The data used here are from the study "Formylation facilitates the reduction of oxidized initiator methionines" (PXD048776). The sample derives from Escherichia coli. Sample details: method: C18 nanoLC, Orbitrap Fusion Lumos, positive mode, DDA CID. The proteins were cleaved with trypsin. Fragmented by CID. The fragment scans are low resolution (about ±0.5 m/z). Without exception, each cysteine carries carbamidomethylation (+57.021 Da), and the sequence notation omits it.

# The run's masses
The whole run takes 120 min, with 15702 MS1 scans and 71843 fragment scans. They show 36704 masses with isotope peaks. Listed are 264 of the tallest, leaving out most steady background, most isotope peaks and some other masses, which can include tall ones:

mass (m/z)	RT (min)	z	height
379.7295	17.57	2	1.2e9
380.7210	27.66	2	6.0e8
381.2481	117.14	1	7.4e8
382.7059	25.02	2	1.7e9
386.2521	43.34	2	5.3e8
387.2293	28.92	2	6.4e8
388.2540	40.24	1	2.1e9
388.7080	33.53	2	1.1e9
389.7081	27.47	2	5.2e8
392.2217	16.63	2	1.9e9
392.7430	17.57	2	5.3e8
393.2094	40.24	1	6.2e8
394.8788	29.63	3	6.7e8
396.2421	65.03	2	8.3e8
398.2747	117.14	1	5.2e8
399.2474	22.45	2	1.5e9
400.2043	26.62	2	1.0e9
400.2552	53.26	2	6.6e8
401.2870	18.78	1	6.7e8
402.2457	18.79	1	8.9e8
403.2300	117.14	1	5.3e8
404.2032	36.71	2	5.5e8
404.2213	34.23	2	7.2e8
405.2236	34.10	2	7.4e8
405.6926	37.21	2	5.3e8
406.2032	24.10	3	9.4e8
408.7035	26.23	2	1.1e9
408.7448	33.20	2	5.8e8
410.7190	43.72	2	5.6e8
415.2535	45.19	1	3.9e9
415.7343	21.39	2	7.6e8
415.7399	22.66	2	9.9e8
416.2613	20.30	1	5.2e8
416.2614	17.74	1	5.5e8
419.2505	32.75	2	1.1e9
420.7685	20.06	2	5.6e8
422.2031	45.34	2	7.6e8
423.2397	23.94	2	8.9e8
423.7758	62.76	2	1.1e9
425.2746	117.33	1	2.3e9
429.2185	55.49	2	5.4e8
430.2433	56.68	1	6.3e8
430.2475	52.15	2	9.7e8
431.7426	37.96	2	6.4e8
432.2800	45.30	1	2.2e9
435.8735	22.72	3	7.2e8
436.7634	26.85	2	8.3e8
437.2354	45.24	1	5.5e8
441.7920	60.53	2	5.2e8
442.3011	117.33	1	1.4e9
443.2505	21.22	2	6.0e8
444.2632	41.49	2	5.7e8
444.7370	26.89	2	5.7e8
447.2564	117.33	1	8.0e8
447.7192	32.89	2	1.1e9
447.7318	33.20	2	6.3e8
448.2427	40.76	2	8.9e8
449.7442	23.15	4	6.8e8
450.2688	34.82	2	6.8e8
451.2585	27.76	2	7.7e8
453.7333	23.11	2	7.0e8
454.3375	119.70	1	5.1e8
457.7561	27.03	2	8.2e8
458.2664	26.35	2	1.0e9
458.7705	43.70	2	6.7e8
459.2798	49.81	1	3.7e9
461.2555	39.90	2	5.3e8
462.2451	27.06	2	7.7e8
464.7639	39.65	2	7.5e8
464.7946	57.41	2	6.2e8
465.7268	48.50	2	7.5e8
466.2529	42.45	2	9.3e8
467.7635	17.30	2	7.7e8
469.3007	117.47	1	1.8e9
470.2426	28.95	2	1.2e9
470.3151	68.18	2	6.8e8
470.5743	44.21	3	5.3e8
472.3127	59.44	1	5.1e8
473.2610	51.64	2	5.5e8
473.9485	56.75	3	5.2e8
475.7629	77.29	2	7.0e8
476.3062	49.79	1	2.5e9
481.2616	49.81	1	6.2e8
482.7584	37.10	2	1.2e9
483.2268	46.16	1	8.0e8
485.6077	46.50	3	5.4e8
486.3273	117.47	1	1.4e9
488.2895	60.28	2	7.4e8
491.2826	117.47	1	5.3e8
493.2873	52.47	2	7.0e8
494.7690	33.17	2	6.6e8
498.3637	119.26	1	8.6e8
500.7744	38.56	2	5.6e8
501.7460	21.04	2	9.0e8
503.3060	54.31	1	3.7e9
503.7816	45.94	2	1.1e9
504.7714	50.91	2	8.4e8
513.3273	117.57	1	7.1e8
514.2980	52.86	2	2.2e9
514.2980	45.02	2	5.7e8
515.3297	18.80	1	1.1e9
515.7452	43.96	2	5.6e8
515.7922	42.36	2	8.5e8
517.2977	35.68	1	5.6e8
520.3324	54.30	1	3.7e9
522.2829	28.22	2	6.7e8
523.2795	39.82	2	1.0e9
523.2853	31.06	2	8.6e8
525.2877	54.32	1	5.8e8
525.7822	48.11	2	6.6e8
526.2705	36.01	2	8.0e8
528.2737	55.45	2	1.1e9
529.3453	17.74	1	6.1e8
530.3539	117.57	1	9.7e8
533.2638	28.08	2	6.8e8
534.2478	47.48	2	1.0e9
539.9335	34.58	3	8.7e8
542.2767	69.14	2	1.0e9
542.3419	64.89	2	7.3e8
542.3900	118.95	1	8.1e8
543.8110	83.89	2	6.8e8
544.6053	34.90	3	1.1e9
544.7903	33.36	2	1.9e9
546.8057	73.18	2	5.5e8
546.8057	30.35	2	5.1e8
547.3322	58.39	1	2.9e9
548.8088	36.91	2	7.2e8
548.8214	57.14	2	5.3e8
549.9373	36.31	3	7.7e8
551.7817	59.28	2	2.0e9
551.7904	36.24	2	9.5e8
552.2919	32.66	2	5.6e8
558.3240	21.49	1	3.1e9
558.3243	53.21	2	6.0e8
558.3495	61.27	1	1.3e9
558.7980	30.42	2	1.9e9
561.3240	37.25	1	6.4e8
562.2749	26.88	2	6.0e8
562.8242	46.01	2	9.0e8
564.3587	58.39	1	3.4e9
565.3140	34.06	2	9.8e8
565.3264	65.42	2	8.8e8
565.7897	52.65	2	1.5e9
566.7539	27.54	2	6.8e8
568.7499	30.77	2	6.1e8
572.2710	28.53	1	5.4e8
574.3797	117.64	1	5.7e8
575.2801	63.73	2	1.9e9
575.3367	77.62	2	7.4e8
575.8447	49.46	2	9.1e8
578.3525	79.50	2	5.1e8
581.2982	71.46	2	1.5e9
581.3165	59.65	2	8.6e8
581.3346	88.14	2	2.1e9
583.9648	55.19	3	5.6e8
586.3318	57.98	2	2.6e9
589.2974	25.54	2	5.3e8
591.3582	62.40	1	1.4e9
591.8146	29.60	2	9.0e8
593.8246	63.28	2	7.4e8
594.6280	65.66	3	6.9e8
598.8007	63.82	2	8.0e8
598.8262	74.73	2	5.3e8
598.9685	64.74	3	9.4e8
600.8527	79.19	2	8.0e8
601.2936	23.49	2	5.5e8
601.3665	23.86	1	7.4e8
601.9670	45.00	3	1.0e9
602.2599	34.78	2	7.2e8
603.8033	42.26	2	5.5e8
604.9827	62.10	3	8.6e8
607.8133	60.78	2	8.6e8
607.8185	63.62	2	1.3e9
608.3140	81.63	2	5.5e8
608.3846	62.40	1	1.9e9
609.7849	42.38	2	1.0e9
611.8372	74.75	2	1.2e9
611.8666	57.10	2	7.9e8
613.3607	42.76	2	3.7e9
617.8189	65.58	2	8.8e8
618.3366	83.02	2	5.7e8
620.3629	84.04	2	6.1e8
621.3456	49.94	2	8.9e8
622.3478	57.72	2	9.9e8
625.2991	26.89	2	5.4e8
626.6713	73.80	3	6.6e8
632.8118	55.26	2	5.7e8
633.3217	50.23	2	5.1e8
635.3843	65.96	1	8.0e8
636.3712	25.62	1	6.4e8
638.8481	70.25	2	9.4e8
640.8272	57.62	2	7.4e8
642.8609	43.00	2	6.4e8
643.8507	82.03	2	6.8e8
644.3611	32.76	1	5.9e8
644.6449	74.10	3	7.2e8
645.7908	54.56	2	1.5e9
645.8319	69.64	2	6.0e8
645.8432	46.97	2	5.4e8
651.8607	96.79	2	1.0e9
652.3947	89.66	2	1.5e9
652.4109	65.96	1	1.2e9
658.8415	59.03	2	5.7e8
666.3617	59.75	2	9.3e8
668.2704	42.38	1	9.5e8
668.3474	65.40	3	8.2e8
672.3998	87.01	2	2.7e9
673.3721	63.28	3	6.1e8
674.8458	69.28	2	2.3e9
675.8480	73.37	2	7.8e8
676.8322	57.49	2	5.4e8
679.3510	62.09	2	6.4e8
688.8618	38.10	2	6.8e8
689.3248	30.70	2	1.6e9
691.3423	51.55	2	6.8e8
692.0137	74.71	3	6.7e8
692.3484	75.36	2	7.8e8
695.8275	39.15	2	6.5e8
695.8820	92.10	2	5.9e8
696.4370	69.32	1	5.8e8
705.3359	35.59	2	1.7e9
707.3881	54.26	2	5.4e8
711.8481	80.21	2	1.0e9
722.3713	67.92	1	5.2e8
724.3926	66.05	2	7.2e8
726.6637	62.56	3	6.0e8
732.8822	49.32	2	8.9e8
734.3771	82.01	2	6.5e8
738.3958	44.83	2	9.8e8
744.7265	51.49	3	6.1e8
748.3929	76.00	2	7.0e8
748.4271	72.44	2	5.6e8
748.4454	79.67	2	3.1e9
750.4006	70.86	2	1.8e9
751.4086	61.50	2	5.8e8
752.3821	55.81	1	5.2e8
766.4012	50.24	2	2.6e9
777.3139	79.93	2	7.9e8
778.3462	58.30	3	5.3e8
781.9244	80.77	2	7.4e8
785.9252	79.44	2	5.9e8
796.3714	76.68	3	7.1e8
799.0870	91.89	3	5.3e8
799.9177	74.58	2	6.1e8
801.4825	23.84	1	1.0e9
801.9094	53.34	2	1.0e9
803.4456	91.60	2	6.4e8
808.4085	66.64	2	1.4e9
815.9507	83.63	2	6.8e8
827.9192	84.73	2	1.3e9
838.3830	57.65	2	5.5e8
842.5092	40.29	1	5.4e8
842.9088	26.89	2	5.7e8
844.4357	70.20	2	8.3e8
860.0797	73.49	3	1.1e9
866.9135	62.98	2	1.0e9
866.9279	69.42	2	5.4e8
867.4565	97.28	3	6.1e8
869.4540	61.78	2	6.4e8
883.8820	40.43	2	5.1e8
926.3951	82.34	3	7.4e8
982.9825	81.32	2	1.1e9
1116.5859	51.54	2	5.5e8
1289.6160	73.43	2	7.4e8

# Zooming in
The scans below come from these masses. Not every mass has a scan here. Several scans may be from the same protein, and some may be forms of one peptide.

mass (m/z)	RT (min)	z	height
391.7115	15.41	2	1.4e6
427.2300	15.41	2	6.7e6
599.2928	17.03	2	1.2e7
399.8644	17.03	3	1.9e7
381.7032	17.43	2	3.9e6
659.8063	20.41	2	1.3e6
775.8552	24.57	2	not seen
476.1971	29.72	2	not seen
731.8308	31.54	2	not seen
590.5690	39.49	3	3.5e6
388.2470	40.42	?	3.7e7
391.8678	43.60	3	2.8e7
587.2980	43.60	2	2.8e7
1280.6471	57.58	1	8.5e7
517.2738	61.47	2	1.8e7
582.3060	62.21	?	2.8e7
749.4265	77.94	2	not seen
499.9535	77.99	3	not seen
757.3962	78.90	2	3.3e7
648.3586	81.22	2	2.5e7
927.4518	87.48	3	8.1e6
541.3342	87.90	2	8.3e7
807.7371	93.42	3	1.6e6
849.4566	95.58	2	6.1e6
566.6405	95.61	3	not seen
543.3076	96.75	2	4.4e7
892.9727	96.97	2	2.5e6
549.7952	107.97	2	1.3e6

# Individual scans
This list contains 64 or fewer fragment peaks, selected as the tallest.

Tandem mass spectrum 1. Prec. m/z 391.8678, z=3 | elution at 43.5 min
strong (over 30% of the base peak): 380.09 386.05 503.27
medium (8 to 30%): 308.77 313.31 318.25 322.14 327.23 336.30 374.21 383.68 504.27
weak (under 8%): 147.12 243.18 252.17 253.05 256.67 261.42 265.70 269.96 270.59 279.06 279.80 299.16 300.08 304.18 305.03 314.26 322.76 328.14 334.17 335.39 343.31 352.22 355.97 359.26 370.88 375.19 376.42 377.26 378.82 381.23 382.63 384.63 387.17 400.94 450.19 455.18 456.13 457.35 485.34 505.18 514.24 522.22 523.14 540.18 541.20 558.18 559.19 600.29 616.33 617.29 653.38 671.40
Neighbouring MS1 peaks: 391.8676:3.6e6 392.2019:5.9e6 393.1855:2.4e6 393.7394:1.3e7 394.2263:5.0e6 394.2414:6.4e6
Top hit: EHFGSLENLK - 0.99
From: Putative carbamoyltransferase YgeW (ygeW, Q8X6C0)
Fragment annotation: 374.21 -> y3; 503.27 -> y4; 252.17 -> y4++; 616.33 -> y5; 308.77 -> y5++; 558.18 -> b5; 279.80 -> b5++; 671.40 -> b6; 336.30 -> b6++; 485.34 -> y4-H2O; 540.18 -> b5-H2O; 327.23 -> b6-H2O++; 386.05 -> precursor-H2O+++; 375.19 -> y3 isotope; 504.27 -> y4 isotope; 541.20 -> b5-H2O isotope; 559.19 -> b5 isotope; 617.29 -> y5 isotope

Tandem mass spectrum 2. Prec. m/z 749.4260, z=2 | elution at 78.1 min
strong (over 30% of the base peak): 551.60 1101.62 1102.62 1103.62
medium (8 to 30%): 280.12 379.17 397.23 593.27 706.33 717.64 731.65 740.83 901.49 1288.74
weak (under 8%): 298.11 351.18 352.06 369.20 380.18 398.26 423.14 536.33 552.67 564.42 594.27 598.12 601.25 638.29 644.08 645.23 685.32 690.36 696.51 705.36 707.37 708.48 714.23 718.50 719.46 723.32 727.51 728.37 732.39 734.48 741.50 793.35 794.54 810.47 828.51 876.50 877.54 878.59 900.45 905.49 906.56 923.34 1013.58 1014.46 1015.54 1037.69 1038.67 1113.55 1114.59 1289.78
Top hit: PLSVPQGIIGLM(ox)TR - 0.99
From: Putative carbamoyltransferase YgeW (ygeW, Q8X6C0)
Fragment annotation: 423.14 -> y3; 536.33 -> y4; 593.27 -> y5; 706.33 -> y6; 876.50 -> y8; 1101.62 -> y10; 551.60 -> y10++; 298.11 -> b3; 397.23 -> b4; 905.49 -> b9; 280.12 -> b3-H2O; 379.17 -> b4-H2O; 369.20 -> a4; 877.54 -> a9; 398.26 -> b4 isotope; 707.37 -> y6 isotope

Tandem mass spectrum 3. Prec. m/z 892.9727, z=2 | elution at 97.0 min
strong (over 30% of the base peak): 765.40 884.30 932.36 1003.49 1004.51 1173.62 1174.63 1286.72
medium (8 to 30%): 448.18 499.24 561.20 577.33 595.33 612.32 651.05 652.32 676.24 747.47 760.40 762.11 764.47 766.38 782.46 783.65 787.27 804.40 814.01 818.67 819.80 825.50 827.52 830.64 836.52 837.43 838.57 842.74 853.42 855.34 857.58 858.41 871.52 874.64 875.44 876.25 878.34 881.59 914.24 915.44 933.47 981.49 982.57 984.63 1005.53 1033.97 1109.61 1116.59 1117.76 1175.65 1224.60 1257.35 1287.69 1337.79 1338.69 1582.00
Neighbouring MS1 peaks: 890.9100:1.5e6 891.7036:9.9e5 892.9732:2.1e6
Top hit: SALNLLGLAQQDLDEGK - 0.99
From: Putative carbamoyltransferase YgeW (ygeW, Q8X6C0)
Fragment annotation: 448.18 -> y4; 561.20 -> y5; 676.24 -> y6; 804.40 -> y7; 932.36 -> y8; 1003.49 -> y9; 1116.59 -> y10; 1173.62 -> y11; 1286.72 -> y12; 814.01 -> y15++; 499.24 -> b5; 612.32 -> b6; 782.46 -> b8; 853.42 -> b9; 981.49 -> b10; 1109.61 -> b11; 1224.60 -> b12; 1337.79 -> b13; 787.27 -> y7-NH3; 915.44 -> y8-NH3; 595.33 -> b6-NH3; 652.32 -> b7-NH3; 764.47 -> b8-H2O; 765.40 -> b8-NH3; 836.52 -> b9-NH3; 884.30 -> precursor-H2O++; 766.38 -> b8-NH3 isotope; 783.65 -> b8 isotope; 837.43 -> b9-NH3 isotope; 933.47 -> y8 isotope; 1004.51 -> y9 isotope; 1174.63 -> y11 isotope; 1287.69 -> y12 isotope; 1338.69 -> b13 isotope

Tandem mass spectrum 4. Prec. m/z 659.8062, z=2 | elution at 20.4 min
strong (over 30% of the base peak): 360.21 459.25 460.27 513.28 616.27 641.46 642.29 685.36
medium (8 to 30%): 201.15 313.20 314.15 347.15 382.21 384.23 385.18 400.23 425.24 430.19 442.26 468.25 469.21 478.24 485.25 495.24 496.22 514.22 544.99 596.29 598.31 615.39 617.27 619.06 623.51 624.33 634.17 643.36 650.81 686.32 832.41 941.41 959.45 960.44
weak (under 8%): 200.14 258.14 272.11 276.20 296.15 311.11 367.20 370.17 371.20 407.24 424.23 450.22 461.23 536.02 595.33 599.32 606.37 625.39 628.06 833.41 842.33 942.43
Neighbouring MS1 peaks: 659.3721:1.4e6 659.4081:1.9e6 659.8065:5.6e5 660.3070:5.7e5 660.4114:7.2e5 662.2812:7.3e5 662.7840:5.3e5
Top hit: ETQQM(ox)PEVGQR - 0.99
From: Cytochrome c-type biogenesis protein CcmE (ccmE, P69492)
Fragment annotation: 360.21 -> y3; 459.25 -> y4; 685.36 -> y6; 832.41 -> y7; 960.44 -> y8; 544.99 -> y9++; 595.33 -> y10++; 634.17 -> b5; 959.45 -> b8; 442.26 -> y4-NH3; 616.27 -> b5-H2O; 842.33 -> b7-H2O; 941.41 -> b8-H2O; 650.81 -> precursor-H2O++; 617.27 -> b5-H2O isotope; 686.32 -> y6 isotope; 833.41 -> y7 isotope

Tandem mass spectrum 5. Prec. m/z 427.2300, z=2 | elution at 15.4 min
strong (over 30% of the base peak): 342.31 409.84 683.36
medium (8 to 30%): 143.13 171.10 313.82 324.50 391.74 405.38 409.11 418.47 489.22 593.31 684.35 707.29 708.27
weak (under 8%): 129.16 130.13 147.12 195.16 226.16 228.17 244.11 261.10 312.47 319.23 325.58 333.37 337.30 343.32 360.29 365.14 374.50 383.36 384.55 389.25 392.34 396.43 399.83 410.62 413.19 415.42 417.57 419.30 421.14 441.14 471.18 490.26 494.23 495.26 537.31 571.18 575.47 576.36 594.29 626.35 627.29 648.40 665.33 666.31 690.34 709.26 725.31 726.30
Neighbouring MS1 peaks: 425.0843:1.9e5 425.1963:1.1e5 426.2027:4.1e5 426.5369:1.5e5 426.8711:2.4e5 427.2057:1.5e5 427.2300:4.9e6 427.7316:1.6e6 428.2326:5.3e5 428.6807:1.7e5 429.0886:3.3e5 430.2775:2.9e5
Top hit: AVGHEVNK - 0.99
From: Signal recognition particle protein (ffh, P0AGD9)
Fragment annotation: 147.12 -> y1; 261.10 -> y2; 360.29 -> y3; 489.22 -> y4; 626.35 -> y5; 313.82 -> y5++; 683.36 -> y6; 391.74 -> y7++; 171.10 -> b2; 365.14 -> b4; 494.23 -> b5; 593.31 -> b6; 707.29 -> b7; 129.16 -> y1-H2O; 244.11 -> y2-NH3; 665.33 -> y6-H2O; 666.31 -> y6-NH3; 143.13 -> a2; 342.31 -> y6++ or y3-H2O; 418.47 -> precursor-H2O++; 490.26 -> y4 isotope; 495.26 -> b5 isotope; 594.29 -> b6 isotope; 627.29 -> y5 isotope; 684.35 -> y6 isotope

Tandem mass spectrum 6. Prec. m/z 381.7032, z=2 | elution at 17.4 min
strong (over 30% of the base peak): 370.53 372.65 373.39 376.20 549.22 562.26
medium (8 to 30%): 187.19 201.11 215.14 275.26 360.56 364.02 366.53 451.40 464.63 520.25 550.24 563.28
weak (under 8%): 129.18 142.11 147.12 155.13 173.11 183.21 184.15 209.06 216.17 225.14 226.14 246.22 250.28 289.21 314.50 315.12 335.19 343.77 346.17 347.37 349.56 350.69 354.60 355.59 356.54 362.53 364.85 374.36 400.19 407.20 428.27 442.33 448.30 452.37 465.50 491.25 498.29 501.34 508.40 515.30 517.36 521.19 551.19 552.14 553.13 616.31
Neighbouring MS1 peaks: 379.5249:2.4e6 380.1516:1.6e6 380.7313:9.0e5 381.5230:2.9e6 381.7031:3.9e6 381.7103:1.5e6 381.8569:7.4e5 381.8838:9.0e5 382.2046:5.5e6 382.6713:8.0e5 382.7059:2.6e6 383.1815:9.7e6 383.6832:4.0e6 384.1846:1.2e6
Top hit: AENISTK - 0.99
From: Putative carbamoyltransferase YgeW (ygeW, Q8X6C0)
Fragment annotation: 147.12 -> y1; 335.19 -> y3; 448.30 -> y4; 562.26 -> y5; 201.11 -> b2; 315.12 -> b3; 428.27 -> b4; 515.30 -> b5; 616.31 -> b6; 498.29 -> b5-NH3; 173.11 -> a2; 372.65 -> precursor-H2O++; 563.28 -> y5 isotope

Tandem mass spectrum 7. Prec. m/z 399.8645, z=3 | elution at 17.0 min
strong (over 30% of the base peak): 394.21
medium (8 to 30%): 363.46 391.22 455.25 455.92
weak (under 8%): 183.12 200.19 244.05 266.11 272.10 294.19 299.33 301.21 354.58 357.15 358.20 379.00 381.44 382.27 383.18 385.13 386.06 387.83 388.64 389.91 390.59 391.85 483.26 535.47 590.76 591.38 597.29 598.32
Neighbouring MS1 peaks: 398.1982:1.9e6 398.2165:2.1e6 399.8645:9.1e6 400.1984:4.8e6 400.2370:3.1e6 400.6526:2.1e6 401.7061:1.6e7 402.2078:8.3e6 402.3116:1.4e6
Top hit: QCLAQNAQHK - 0.99
From: Putative carbamoyltransferase YgeW (ygeW, Q8X6C0)
Fragment annotation: 597.29 -> y5; 299.33 -> y5++; 363.46 -> y6++; 272.10 -> b2-NH3; 455.25 -> y8++ or b4-H2O; 598.32 -> y5 isotope

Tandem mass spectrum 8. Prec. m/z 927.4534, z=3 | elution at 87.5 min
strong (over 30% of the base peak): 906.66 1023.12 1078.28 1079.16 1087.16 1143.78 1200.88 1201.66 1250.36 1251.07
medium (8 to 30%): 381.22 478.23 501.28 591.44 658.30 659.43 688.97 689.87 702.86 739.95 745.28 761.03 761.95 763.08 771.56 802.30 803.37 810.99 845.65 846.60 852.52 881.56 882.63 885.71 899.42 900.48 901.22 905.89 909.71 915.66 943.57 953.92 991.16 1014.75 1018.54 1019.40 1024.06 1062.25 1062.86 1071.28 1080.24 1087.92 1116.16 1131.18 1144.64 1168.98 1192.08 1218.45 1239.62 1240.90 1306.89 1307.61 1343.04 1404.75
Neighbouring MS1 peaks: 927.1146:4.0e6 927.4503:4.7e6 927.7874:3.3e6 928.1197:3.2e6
Top hit: PALVNLQCDIDHPTQSM(ox)ADLAWLR - 0.99
From: Putative carbamoyltransferase YgeW (ygeW, Q8X6C0)
Fragment annotation: 658.30 -> y5; 1307.61 -> y11; 1404.75 -> y12; 702.86 -> y12++; 771.56 -> y13++; 885.71 -> y15++; 1023.12 -> y17++; 1087.16 -> y18++; 1143.78 -> y19++; 1200.88 -> y20++; 1250.36 -> y21++; 1306.89 -> y22++; 381.22 -> b4; 1239.62 -> b11; 688.97 -> b12++; 1062.25 -> b19++; 478.23 -> b5-NH3; 591.44 -> b6-NH3; 1078.28 -> y9 or y18-H2O++; 659.43 -> y5 isotope

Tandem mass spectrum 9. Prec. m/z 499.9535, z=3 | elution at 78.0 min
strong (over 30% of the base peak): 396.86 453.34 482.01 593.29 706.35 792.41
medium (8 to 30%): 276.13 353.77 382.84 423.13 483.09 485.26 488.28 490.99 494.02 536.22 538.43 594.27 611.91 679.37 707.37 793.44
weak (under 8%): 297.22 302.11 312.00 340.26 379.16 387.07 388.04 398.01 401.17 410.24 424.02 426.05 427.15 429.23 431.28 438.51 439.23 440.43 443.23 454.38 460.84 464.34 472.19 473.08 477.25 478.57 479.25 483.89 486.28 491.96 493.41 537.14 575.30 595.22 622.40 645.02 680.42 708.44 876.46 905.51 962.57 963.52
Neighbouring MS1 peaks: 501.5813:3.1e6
Same neutral mass as scan 2, in a different charge state and at about the same time. Recurring here: that scan's b9, y3, y4, y5, y6 and y8.
Top hit: PLSVPQGIIGLM(ox)TR - 0.99
From: Putative carbamoyltransferase YgeW (ygeW, Q8X6C0)
Fragment annotation: 276.13 -> y2; 423.13 -> y3; 536.22 -> y4; 593.29 -> y5; 706.35 -> y6; 353.77 -> y6++; 410.24 -> y7++; 876.46 -> y8; 622.40 -> b6; 679.37 -> b7; 792.41 -> b8; 396.86 -> b8++; 905.51 -> b9; 453.34 -> b9++; 962.57 -> b10; 482.01 -> b10++; 538.43 -> b11++; 611.91 -> b12++; 575.30 -> y5-H2O; 379.16 -> b4-H2O; 424.02 -> y3 isotope; 537.14 -> y4 isotope; 594.27 -> y5 isotope; 680.42 -> b7 isotope; 707.37 -> y6 isotope; 793.44 -> b8 isotope

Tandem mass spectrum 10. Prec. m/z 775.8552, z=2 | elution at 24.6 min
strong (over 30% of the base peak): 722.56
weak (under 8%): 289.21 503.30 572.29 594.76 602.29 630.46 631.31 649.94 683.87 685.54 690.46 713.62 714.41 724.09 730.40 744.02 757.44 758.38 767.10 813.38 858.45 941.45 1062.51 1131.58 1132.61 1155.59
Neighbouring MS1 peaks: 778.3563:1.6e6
Top hit: IAAGCGM(diox)QVQDVNR - 0.40
From: Signal recognition particle protein (ffh, P0AGD9), if the peptide is right
Fragment annotation: 289.21 -> y2; 503.30 -> y4; 730.40 -> y6; 683.87 -> y12++

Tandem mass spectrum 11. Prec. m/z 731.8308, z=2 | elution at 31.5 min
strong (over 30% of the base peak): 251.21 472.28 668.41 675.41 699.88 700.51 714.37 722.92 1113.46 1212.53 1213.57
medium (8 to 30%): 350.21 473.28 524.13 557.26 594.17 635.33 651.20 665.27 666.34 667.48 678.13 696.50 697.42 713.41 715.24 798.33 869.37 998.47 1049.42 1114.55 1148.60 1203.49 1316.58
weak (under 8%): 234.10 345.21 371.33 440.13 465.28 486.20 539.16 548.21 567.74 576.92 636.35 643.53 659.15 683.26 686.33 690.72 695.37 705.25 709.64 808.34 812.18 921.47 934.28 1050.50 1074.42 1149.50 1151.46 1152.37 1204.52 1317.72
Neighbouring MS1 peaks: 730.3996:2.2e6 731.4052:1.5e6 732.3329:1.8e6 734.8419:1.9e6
Top hit: LHVDEAM(ox)M(ox)DEIK - 0.99
From: Signal recognition particle protein (ffh, P0AGD9)
Fragment annotation: 651.20 -> y5; 798.33 -> y6; 869.37 -> y7; 998.47 -> y8; 1113.46 -> y9; 557.26 -> y9++; 1212.53 -> y10; 675.41 -> y11++; 251.21 -> b2; 350.21 -> b3; 465.28 -> b4; 594.17 -> b5; 665.27 -> b6; 1074.42 -> b9; 1203.49 -> b10; 1316.58 -> b11; 371.33 -> y3-H2O; 486.20 -> y4-H2O; 548.21 -> y9-H2O++; 722.92 -> precursor-H2O++; 1114.55 -> y9 isotope; 1204.52 -> b10 isotope; 1213.57 -> y10 isotope; 1317.72 -> b11 isotope

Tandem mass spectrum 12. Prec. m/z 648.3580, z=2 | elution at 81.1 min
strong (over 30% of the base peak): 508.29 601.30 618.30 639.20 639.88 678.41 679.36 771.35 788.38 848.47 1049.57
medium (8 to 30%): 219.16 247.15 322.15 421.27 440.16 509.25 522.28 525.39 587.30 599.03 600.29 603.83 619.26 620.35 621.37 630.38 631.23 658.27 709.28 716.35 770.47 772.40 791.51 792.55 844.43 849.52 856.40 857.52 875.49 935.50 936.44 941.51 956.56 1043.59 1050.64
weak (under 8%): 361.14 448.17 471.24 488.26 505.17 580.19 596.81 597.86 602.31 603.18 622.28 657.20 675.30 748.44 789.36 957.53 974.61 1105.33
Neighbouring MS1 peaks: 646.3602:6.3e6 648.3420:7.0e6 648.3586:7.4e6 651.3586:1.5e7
Top hit: VFNSGLGISVFR - 0.99
From: Putative carbamoyltransferase YgeW (ygeW, Q8X6C0)
Fragment annotation: 322.15 -> y2; 421.27 -> y3; 508.29 -> y4; 621.37 -> y5; 678.41 -> y6; 791.51 -> y7; 848.47 -> y8; 935.50 -> y9; 1049.57 -> y10; 525.39 -> y10++; 599.03 -> y11++; 247.15 -> b2; 361.14 -> b3; 448.17 -> b4; 505.17 -> b5; 618.30 -> b6; 675.30 -> b7; 788.38 -> b8; 875.49 -> b9; 974.61 -> b10; 488.26 -> b5-NH3; 600.29 -> b6-H2O; 601.30 -> b6-NH3; 657.20 -> b7-H2O; 658.27 -> b7-NH3; 770.47 -> b8-H2O; 771.35 -> b8-NH3; 857.52 -> b9-H2O; 956.56 -> b10-H2O; 219.16 -> a2; 639.20 -> precursor-H2O++; 509.25 -> y4 isotope; 602.31 -> b6-NH3 isotope; 619.26 -> b6 isotope; 622.28 -> y5 isotope; 679.36 -> y6 isotope; 772.40 -> b8-NH3 isotope; 789.36 -> b8 isotope; 792.55 -> y7 isotope; 849.52 -> y8 isotope; 936.44 -> y9 isotope; 1050.64 -> y10 isotope

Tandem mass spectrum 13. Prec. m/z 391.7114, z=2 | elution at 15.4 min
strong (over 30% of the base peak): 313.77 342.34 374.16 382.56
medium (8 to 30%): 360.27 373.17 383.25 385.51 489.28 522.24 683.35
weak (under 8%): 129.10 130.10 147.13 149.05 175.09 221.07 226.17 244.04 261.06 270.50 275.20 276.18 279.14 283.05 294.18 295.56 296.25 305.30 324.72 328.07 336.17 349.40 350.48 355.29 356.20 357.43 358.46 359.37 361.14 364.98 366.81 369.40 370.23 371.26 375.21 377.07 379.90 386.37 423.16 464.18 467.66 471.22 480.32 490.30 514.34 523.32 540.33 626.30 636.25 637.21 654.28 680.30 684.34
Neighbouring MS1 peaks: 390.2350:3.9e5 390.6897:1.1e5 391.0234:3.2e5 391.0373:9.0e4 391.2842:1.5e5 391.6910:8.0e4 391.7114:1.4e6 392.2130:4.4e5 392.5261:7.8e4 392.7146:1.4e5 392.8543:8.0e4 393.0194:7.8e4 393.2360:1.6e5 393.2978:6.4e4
Against scan 5, the neutral mass is about 71.04 Da lighter. The two peak together, so the shorter may have broken off the longer in the ion source. Shared peaks include scan 5's y1, y2, y3, y4, y5, y5++ and y6. Moved by the same mass: scan 5's b4 to 294.18 (b3 here), b5 to 423.16 (b4 here), b6 to 522.24 (b5 here), b7 to 636.25 (b6 here).
Top hit: VGHEVNK - 0.99
From: Signal recognition particle protein (ffh, P0AGD9)
Fragment annotation: 147.13 -> y1; 261.06 -> y2; 360.27 -> y3; 489.28 -> y4; 626.30 -> y5; 313.77 -> y5++; 683.35 -> y6; 342.34 -> y6++; 294.18 -> b3; 423.16 -> b4; 522.24 -> b5; 636.25 -> b6; 471.22 -> y4-H2O; 276.18 -> b3-H2O; 382.56 -> precursor-H2O++; 490.30 -> y4 isotope; 523.32 -> b5 isotope; 684.34 -> y6 isotope

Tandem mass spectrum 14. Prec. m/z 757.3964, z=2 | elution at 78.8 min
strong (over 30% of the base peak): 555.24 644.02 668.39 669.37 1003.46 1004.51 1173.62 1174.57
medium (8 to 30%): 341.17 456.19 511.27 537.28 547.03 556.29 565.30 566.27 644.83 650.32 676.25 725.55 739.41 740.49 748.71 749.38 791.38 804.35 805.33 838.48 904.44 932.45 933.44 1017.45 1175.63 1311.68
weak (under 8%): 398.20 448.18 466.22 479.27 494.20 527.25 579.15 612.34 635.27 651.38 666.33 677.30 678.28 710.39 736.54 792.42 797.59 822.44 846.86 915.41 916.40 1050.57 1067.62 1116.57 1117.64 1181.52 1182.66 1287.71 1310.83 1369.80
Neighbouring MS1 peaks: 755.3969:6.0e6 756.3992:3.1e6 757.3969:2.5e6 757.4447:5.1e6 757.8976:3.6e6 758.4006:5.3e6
Compared with scan 3, the neutral mass is about 271.15 Da lighter. Recurring here: that scan's y4, y6, y7, y8, y9, y10 and y11. Moved by the same mass: that scan's b6 to 341.17 (b3 here), b8 to 511.27 (b5 here), b10 to 710.39 (b7 here), b11 to 838.48 (b8 here).
Top hit: NLLGLAQQDLDEGK - 0.99
From: Putative carbamoyltransferase YgeW (ygeW, Q8X6C0)
Fragment annotation: 448.18 -> y4; 676.25 -> y6; 804.35 -> y7; 932.45 -> y8; 1003.46 -> y9; 1116.57 -> y10; 1173.62 -> y11; 644.02 -> y12++; 341.17 -> b3; 398.20 -> b4; 511.27 -> b5; 710.39 -> b7; 838.48 -> b8; 1181.52 -> b11; 915.41 -> y8-NH3; 494.20 -> b5-NH3; 565.30 -> b6-NH3; 748.71 -> precursor-H2O++; 749.38 -> precursor-NH3++; 677.30 -> y6 isotope; 933.44 -> y8 isotope

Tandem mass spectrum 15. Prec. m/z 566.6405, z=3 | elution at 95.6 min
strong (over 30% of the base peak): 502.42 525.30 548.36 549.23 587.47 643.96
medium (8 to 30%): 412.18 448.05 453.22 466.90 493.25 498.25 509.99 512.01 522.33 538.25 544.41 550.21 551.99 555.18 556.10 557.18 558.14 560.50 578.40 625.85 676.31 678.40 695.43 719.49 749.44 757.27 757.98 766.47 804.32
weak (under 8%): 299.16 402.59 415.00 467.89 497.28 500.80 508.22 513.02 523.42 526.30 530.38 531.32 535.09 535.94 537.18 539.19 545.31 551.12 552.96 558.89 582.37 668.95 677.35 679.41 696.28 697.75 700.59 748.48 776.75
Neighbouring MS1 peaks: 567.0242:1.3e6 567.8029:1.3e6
Relative to scan 3, the neutral mass is about 87.03 Da lighter. The peaks in common include that scan's y6 and y7. Shifted by that mass: that scan's b5 to 412.18 (b4 here), b6 to 525.30 (b5 here), b8 to 695.43 (b7 here), b9 to 766.47 (b8 here).
Top hit: ALNLLGLAQQDLDEGK - 0.99
From: Putative carbamoyltransferase YgeW (ygeW, Q8X6C0)
Fragment annotation: 676.31 -> y6; 804.32 -> y7; 466.90 -> y8++; 502.42 -> y9++; 587.47 -> y11++; 643.96 -> y12++; 757.27 -> y14++; 299.16 -> b3; 412.18 -> b4; 525.30 -> b5; 582.37 -> b6; 695.43 -> b7; 766.47 -> b8; 512.01 -> b10++; 625.85 -> b12++; 678.40 -> b7-NH3; 448.05 -> y4 or b9++; 526.30 -> b5 isotope; 679.41 -> b7-NH3 isotope; 696.28 -> b7 isotope

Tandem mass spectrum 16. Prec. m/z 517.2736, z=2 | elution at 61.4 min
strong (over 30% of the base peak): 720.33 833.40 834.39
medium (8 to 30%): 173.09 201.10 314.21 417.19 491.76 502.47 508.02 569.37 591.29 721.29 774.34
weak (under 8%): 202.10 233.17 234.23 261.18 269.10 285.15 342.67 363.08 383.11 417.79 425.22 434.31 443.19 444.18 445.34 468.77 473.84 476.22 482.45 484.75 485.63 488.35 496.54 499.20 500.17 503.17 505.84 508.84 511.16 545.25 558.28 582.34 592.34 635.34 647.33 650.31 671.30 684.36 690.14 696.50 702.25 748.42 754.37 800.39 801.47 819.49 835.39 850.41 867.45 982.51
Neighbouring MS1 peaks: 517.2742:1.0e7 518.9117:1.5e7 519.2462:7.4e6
Top hit: SLIEDIESK - 0.99
From: Signal recognition particle protein (ffh, P0AGD9)
Fragment annotation: 234.23 -> y2; 363.08 -> y3; 476.22 -> y4; 591.29 -> y5; 720.33 -> y6; 833.40 -> y7; 417.19 -> y7++; 473.84 -> y8++; 201.10 -> b2; 314.21 -> b3; 443.19 -> b4; 558.28 -> b5; 671.30 -> b6; 800.39 -> b7; 702.25 -> y6-H2O; 425.22 -> b4-H2O; 173.09 -> a2; 508.02 -> precursor-H2O++; 592.34 -> y5 isotope; 721.29 -> y6 isotope; 801.47 -> b7 isotope; 834.39 -> y7 isotope

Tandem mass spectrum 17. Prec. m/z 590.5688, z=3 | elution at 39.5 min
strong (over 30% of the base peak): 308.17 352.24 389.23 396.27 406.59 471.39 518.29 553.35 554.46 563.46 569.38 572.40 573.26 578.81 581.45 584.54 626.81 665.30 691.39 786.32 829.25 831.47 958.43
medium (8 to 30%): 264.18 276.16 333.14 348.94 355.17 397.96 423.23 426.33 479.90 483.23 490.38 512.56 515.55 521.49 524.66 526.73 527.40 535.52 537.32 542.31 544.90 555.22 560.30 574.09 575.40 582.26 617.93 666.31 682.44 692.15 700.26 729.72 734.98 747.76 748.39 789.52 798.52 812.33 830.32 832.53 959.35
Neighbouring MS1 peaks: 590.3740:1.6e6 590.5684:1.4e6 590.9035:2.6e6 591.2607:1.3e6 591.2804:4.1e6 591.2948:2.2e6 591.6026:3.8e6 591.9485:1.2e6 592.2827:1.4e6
Top hit: DWHCTEEM(ox)M(ox)ELTR - 0.99
From: Putative carbamoyltransferase YgeW (ygeW, Q8X6C0)
Fragment annotation: 276.16 -> y2; 389.23 -> y3; 518.29 -> y4; 665.30 -> y5; 333.14 -> y5++; 812.33 -> y6; 406.59 -> y6++; 471.39 -> y7++; 734.98 -> y11++; 700.26 -> b5; 829.25 -> b6; 958.43 -> b7; 479.90 -> b7++; 553.35 -> b8++; 626.81 -> b9++; 691.39 -> b10++; 747.76 -> b11++; 798.52 -> b12++; 584.54 -> precursor-H2O+++; 830.32 -> b6 isotope; 959.35 -> b7 isotope

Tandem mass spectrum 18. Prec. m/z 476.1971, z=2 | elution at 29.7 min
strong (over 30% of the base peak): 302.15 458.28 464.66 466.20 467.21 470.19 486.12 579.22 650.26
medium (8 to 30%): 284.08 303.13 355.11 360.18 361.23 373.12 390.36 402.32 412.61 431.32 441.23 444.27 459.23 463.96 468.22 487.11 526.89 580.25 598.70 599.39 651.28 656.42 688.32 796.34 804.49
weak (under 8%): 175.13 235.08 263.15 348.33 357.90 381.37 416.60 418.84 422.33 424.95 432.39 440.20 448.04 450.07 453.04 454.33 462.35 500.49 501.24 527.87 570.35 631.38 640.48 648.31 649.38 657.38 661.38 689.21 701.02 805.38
Top hit: DGEALYM(ox)H - 0.99
From: Putative carbamoyltransferase YgeW (ygeW, Q8X6C0)
Fragment annotation: 303.13 -> y2; 466.20 -> y3; 579.22 -> y4; 650.26 -> y5; 390.36 -> y6++; 302.15 -> b3; 373.12 -> b4; 486.12 -> b5; 649.38 -> b6; 796.34 -> b7; 284.08 -> b3-H2O; 355.11 -> b4-H2O; 467.21 -> precursor-H2O++; 487.11 -> b5 isotope; 580.25 -> y4 isotope; 651.28 -> y5 isotope

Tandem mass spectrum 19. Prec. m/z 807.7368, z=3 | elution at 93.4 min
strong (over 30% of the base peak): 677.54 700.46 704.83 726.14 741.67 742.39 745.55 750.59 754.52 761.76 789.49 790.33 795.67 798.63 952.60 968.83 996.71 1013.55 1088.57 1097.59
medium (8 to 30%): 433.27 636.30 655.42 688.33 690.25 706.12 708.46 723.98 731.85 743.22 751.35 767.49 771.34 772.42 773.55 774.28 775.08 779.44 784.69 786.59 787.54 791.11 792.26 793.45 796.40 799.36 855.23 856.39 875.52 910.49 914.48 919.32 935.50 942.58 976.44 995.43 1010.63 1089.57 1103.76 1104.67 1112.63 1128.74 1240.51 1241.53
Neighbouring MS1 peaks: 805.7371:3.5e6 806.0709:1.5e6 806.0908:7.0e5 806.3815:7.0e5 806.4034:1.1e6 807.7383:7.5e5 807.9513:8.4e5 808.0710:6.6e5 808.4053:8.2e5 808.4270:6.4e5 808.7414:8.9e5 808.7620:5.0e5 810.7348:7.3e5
Top hit: INPVETLFVVDAM(ox)TGQDAANTAK - 0.90
From: Signal recognition particle protein (ffh, P0AGD9)
Fragment annotation: 433.27 -> y4; 690.25 -> y7; 875.52 -> y9; 976.44 -> y10; 655.42 -> y13++; 704.83 -> y14++; 754.52 -> y15++; 1097.59 -> y21++; 767.49 -> b7; 914.48 -> b8; 1013.55 -> b9; 1112.63 -> b10; 774.28 -> b14++; 636.30 -> b6-H2O; 793.45 -> b15-H2O++; 995.43 -> b19++ or b9-H2O

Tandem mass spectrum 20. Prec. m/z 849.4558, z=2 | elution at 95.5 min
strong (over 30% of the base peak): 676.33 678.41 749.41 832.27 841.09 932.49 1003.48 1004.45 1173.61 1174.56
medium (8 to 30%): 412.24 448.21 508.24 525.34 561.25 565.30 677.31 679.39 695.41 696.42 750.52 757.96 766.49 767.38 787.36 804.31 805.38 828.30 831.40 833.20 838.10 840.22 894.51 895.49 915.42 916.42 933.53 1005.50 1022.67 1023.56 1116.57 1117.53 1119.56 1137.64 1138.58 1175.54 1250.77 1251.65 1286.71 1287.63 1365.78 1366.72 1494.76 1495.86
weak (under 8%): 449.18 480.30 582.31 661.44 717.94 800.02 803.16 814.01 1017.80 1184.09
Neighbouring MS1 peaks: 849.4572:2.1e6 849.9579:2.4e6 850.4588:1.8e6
Same neutral mass as scan 15, in a different charge state and at about the same time. The peaks in common include scan 15's b4, b5, b6, b7, b8, y6 and y7.
Top hit: ALNLLGLAQQDLDEGK - 0.99
From: Putative carbamoyltransferase YgeW (ygeW, Q8X6C0)
Fragment annotation: 448.21 -> y4; 561.25 -> y5; 676.33 -> y6; 804.31 -> y7; 932.49 -> y8; 1003.48 -> y9; 1116.57 -> y10; 1173.61 -> y11; 1286.71 -> y12; 814.01 -> y15++; 412.24 -> b4; 525.34 -> b5; 582.31 -> b6; 695.41 -> b7; 766.49 -> b8; 894.51 -> b9; 1022.67 -> b10; 1137.64 -> b11; 1250.77 -> b12; 1365.78 -> b13; 1494.76 -> b14; 787.36 -> y7-NH3; 915.42 -> y8-NH3; 508.24 -> b5-NH3; 565.30 -> b6-NH3; 678.41 -> b7-NH3; 1119.56 -> b11-H2O; 449.18 -> y4 isotope; 677.31 -> y6 isotope; 679.39 -> b7-NH3 isotope; 696.42 -> b7 isotope; 895.49 -> b9 isotope; 916.42 -> y8-NH3 isotope; 933.53 -> y8 isotope; 1004.45 -> y9 isotope; 1023.56 -> b10 isotope; 1117.53 -> y10 isotope; 1138.58 -> b11 isotope; 1174.56 -> y11 isotope; 1287.63 -> y12 isotope; 1495.86 -> b14 isotope

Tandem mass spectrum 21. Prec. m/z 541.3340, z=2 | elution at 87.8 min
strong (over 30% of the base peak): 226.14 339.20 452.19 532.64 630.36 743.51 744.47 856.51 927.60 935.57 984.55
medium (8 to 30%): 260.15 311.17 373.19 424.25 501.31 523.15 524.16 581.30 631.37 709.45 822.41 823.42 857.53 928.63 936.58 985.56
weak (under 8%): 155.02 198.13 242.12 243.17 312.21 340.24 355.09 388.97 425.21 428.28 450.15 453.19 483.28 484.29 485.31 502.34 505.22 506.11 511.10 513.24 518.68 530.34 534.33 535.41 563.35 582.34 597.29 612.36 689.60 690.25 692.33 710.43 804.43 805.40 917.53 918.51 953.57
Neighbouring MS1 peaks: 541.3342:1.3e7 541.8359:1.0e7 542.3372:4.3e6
Top hit: PGALLEQLLK - 0.99
From: Putative carbamoyltransferase YgeW (ygeW, Q8X6C0)
Fragment annotation: 260.15 -> y2; 373.19 -> y3; 501.31 -> y4; 630.36 -> y5; 743.51 -> y6; 856.51 -> y7; 927.60 -> y8; 984.55 -> y9; 155.02 -> b2; 226.14 -> b3; 339.20 -> b4; 452.19 -> b5; 581.30 -> b6; 709.45 -> b7; 822.41 -> b8; 935.57 -> b9; 242.12 -> y2-H2O; 483.28 -> y4-H2O; 612.36 -> y5-H2O; 563.35 -> b6-H2O; 692.33 -> b7-NH3; 804.43 -> b8-H2O; 805.40 -> b8-NH3; 917.53 -> b9-H2O; 918.51 -> b9-NH3; 198.13 -> a3; 311.17 -> a4; 424.25 -> a5; 532.64 -> precursor-H2O++; 453.19 -> b5 isotope; 502.34 -> y4 isotope; 582.34 -> b6 isotope; 631.37 -> y5 isotope; 744.47 -> y6 isotope; 823.42 -> b8 isotope; 857.53 -> y7 isotope; 928.63 -> y8 isotope; 936.58 -> b9 isotope; 985.56 -> y9 isotope

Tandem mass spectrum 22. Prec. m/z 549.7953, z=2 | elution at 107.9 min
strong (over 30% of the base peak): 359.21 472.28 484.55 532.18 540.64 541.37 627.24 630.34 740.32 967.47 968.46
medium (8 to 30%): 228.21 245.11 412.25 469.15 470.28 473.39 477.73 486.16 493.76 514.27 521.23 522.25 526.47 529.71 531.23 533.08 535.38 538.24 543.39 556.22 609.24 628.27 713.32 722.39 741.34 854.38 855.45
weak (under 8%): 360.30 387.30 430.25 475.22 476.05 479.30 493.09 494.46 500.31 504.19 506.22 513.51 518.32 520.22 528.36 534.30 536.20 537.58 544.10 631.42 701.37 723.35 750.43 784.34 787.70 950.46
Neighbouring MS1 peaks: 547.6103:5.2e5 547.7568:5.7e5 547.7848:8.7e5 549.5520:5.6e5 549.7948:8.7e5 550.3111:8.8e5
Top hit: FSYASALNLL - 0.99
From: Putative carbamoyltransferase YgeW (ygeW, Q8X6C0)
Fragment annotation: 245.11 -> y2; 359.21 -> y3; 472.28 -> y4; 543.39 -> y5; 630.34 -> y6; 701.37 -> y7; 469.15 -> b4; 556.22 -> b5; 627.24 -> b6; 740.32 -> b7; 854.38 -> b8; 967.47 -> b9; 538.24 -> b5-H2O; 609.24 -> b6-H2O; 722.39 -> b7-H2O; 950.46 -> b9-NH3; 540.64 -> precursor-H2O++; 360.30 -> y3 isotope; 470.28 -> b4 isotope; 473.39 -> y4 isotope; 628.27 -> b6 isotope; 631.42 -> y6 isotope; 741.34 -> b7 isotope; 968.46 -> b9 isotope

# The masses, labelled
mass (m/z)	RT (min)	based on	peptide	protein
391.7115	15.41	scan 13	VGHEVNK	ffh
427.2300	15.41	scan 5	AVGHEVNK	ffh
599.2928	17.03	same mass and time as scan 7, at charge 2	QCLAQNAQHK	ygeW
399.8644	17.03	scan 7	QCLAQNAQHK	ygeW
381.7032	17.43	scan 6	AENISTK	ygeW
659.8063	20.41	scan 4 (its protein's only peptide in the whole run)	ETQQM(ox)PEVGQR	ccmE (rests on one peptide)
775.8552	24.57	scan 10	IAAGCGM(diox)QVQDVNR (only a guess)	ffh, if the peptide is right
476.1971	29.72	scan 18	DGEALYM(ox)H	ygeW
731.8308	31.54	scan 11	LHVDEAM(ox)M(ox)DEIK	ffh
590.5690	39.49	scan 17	DWHCTEEM(ox)M(ox)ELTR	ygeW
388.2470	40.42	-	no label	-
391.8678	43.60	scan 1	EHFGSLENLK	ygeW
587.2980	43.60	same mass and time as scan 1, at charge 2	EHFGSLENLK	ygeW
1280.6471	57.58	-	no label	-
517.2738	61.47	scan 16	SLIEDIESK	ffh
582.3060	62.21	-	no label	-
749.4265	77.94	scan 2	PLSVPQGIIGLM(ox)TR	ygeW
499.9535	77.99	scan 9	PLSVPQGIIGLM(ox)TR	ygeW
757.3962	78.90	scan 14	NLLGLAQQDLDEGK	ygeW
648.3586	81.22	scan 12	VFNSGLGISVFR	ygeW
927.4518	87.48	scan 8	PALVNLQCDIDHPTQSM(ox)ADLAWLR	ygeW
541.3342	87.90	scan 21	PGALLEQLLK	ygeW
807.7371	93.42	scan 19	INPVETLFVVDAM(ox)TGQDAANTAK	ffh
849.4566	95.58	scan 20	ALNLLGLAQQDLDEGK	ygeW
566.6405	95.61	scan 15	ALNLLGLAQQDLDEGK	ygeW
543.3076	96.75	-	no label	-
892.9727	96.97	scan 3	SALNLLGLAQQDLDEGK	ygeW
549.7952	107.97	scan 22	FSYASALNLL	ygeW

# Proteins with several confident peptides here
- Scans 1, 2, 3, 6, 7, 8, 9, 12, 14, 15, 17, 18, 20, 21 and 22: 13 peptides of Putative carbamoyltransferase YgeW (ygeW, Q8X6C0). These scans cover residues 50-68, 76-96, 154-187, 204-217, 299-329 and 380-389 of its 396 residues.
- Scans 5, 11, 13, 16 and 19: 5 peptides of Signal recognition particle protein (ffh, P0AGD9). These scans cover residues 59-66, 195-206, 212-234 and 302-310 of its 453 residues. Scan 10 may belong here too.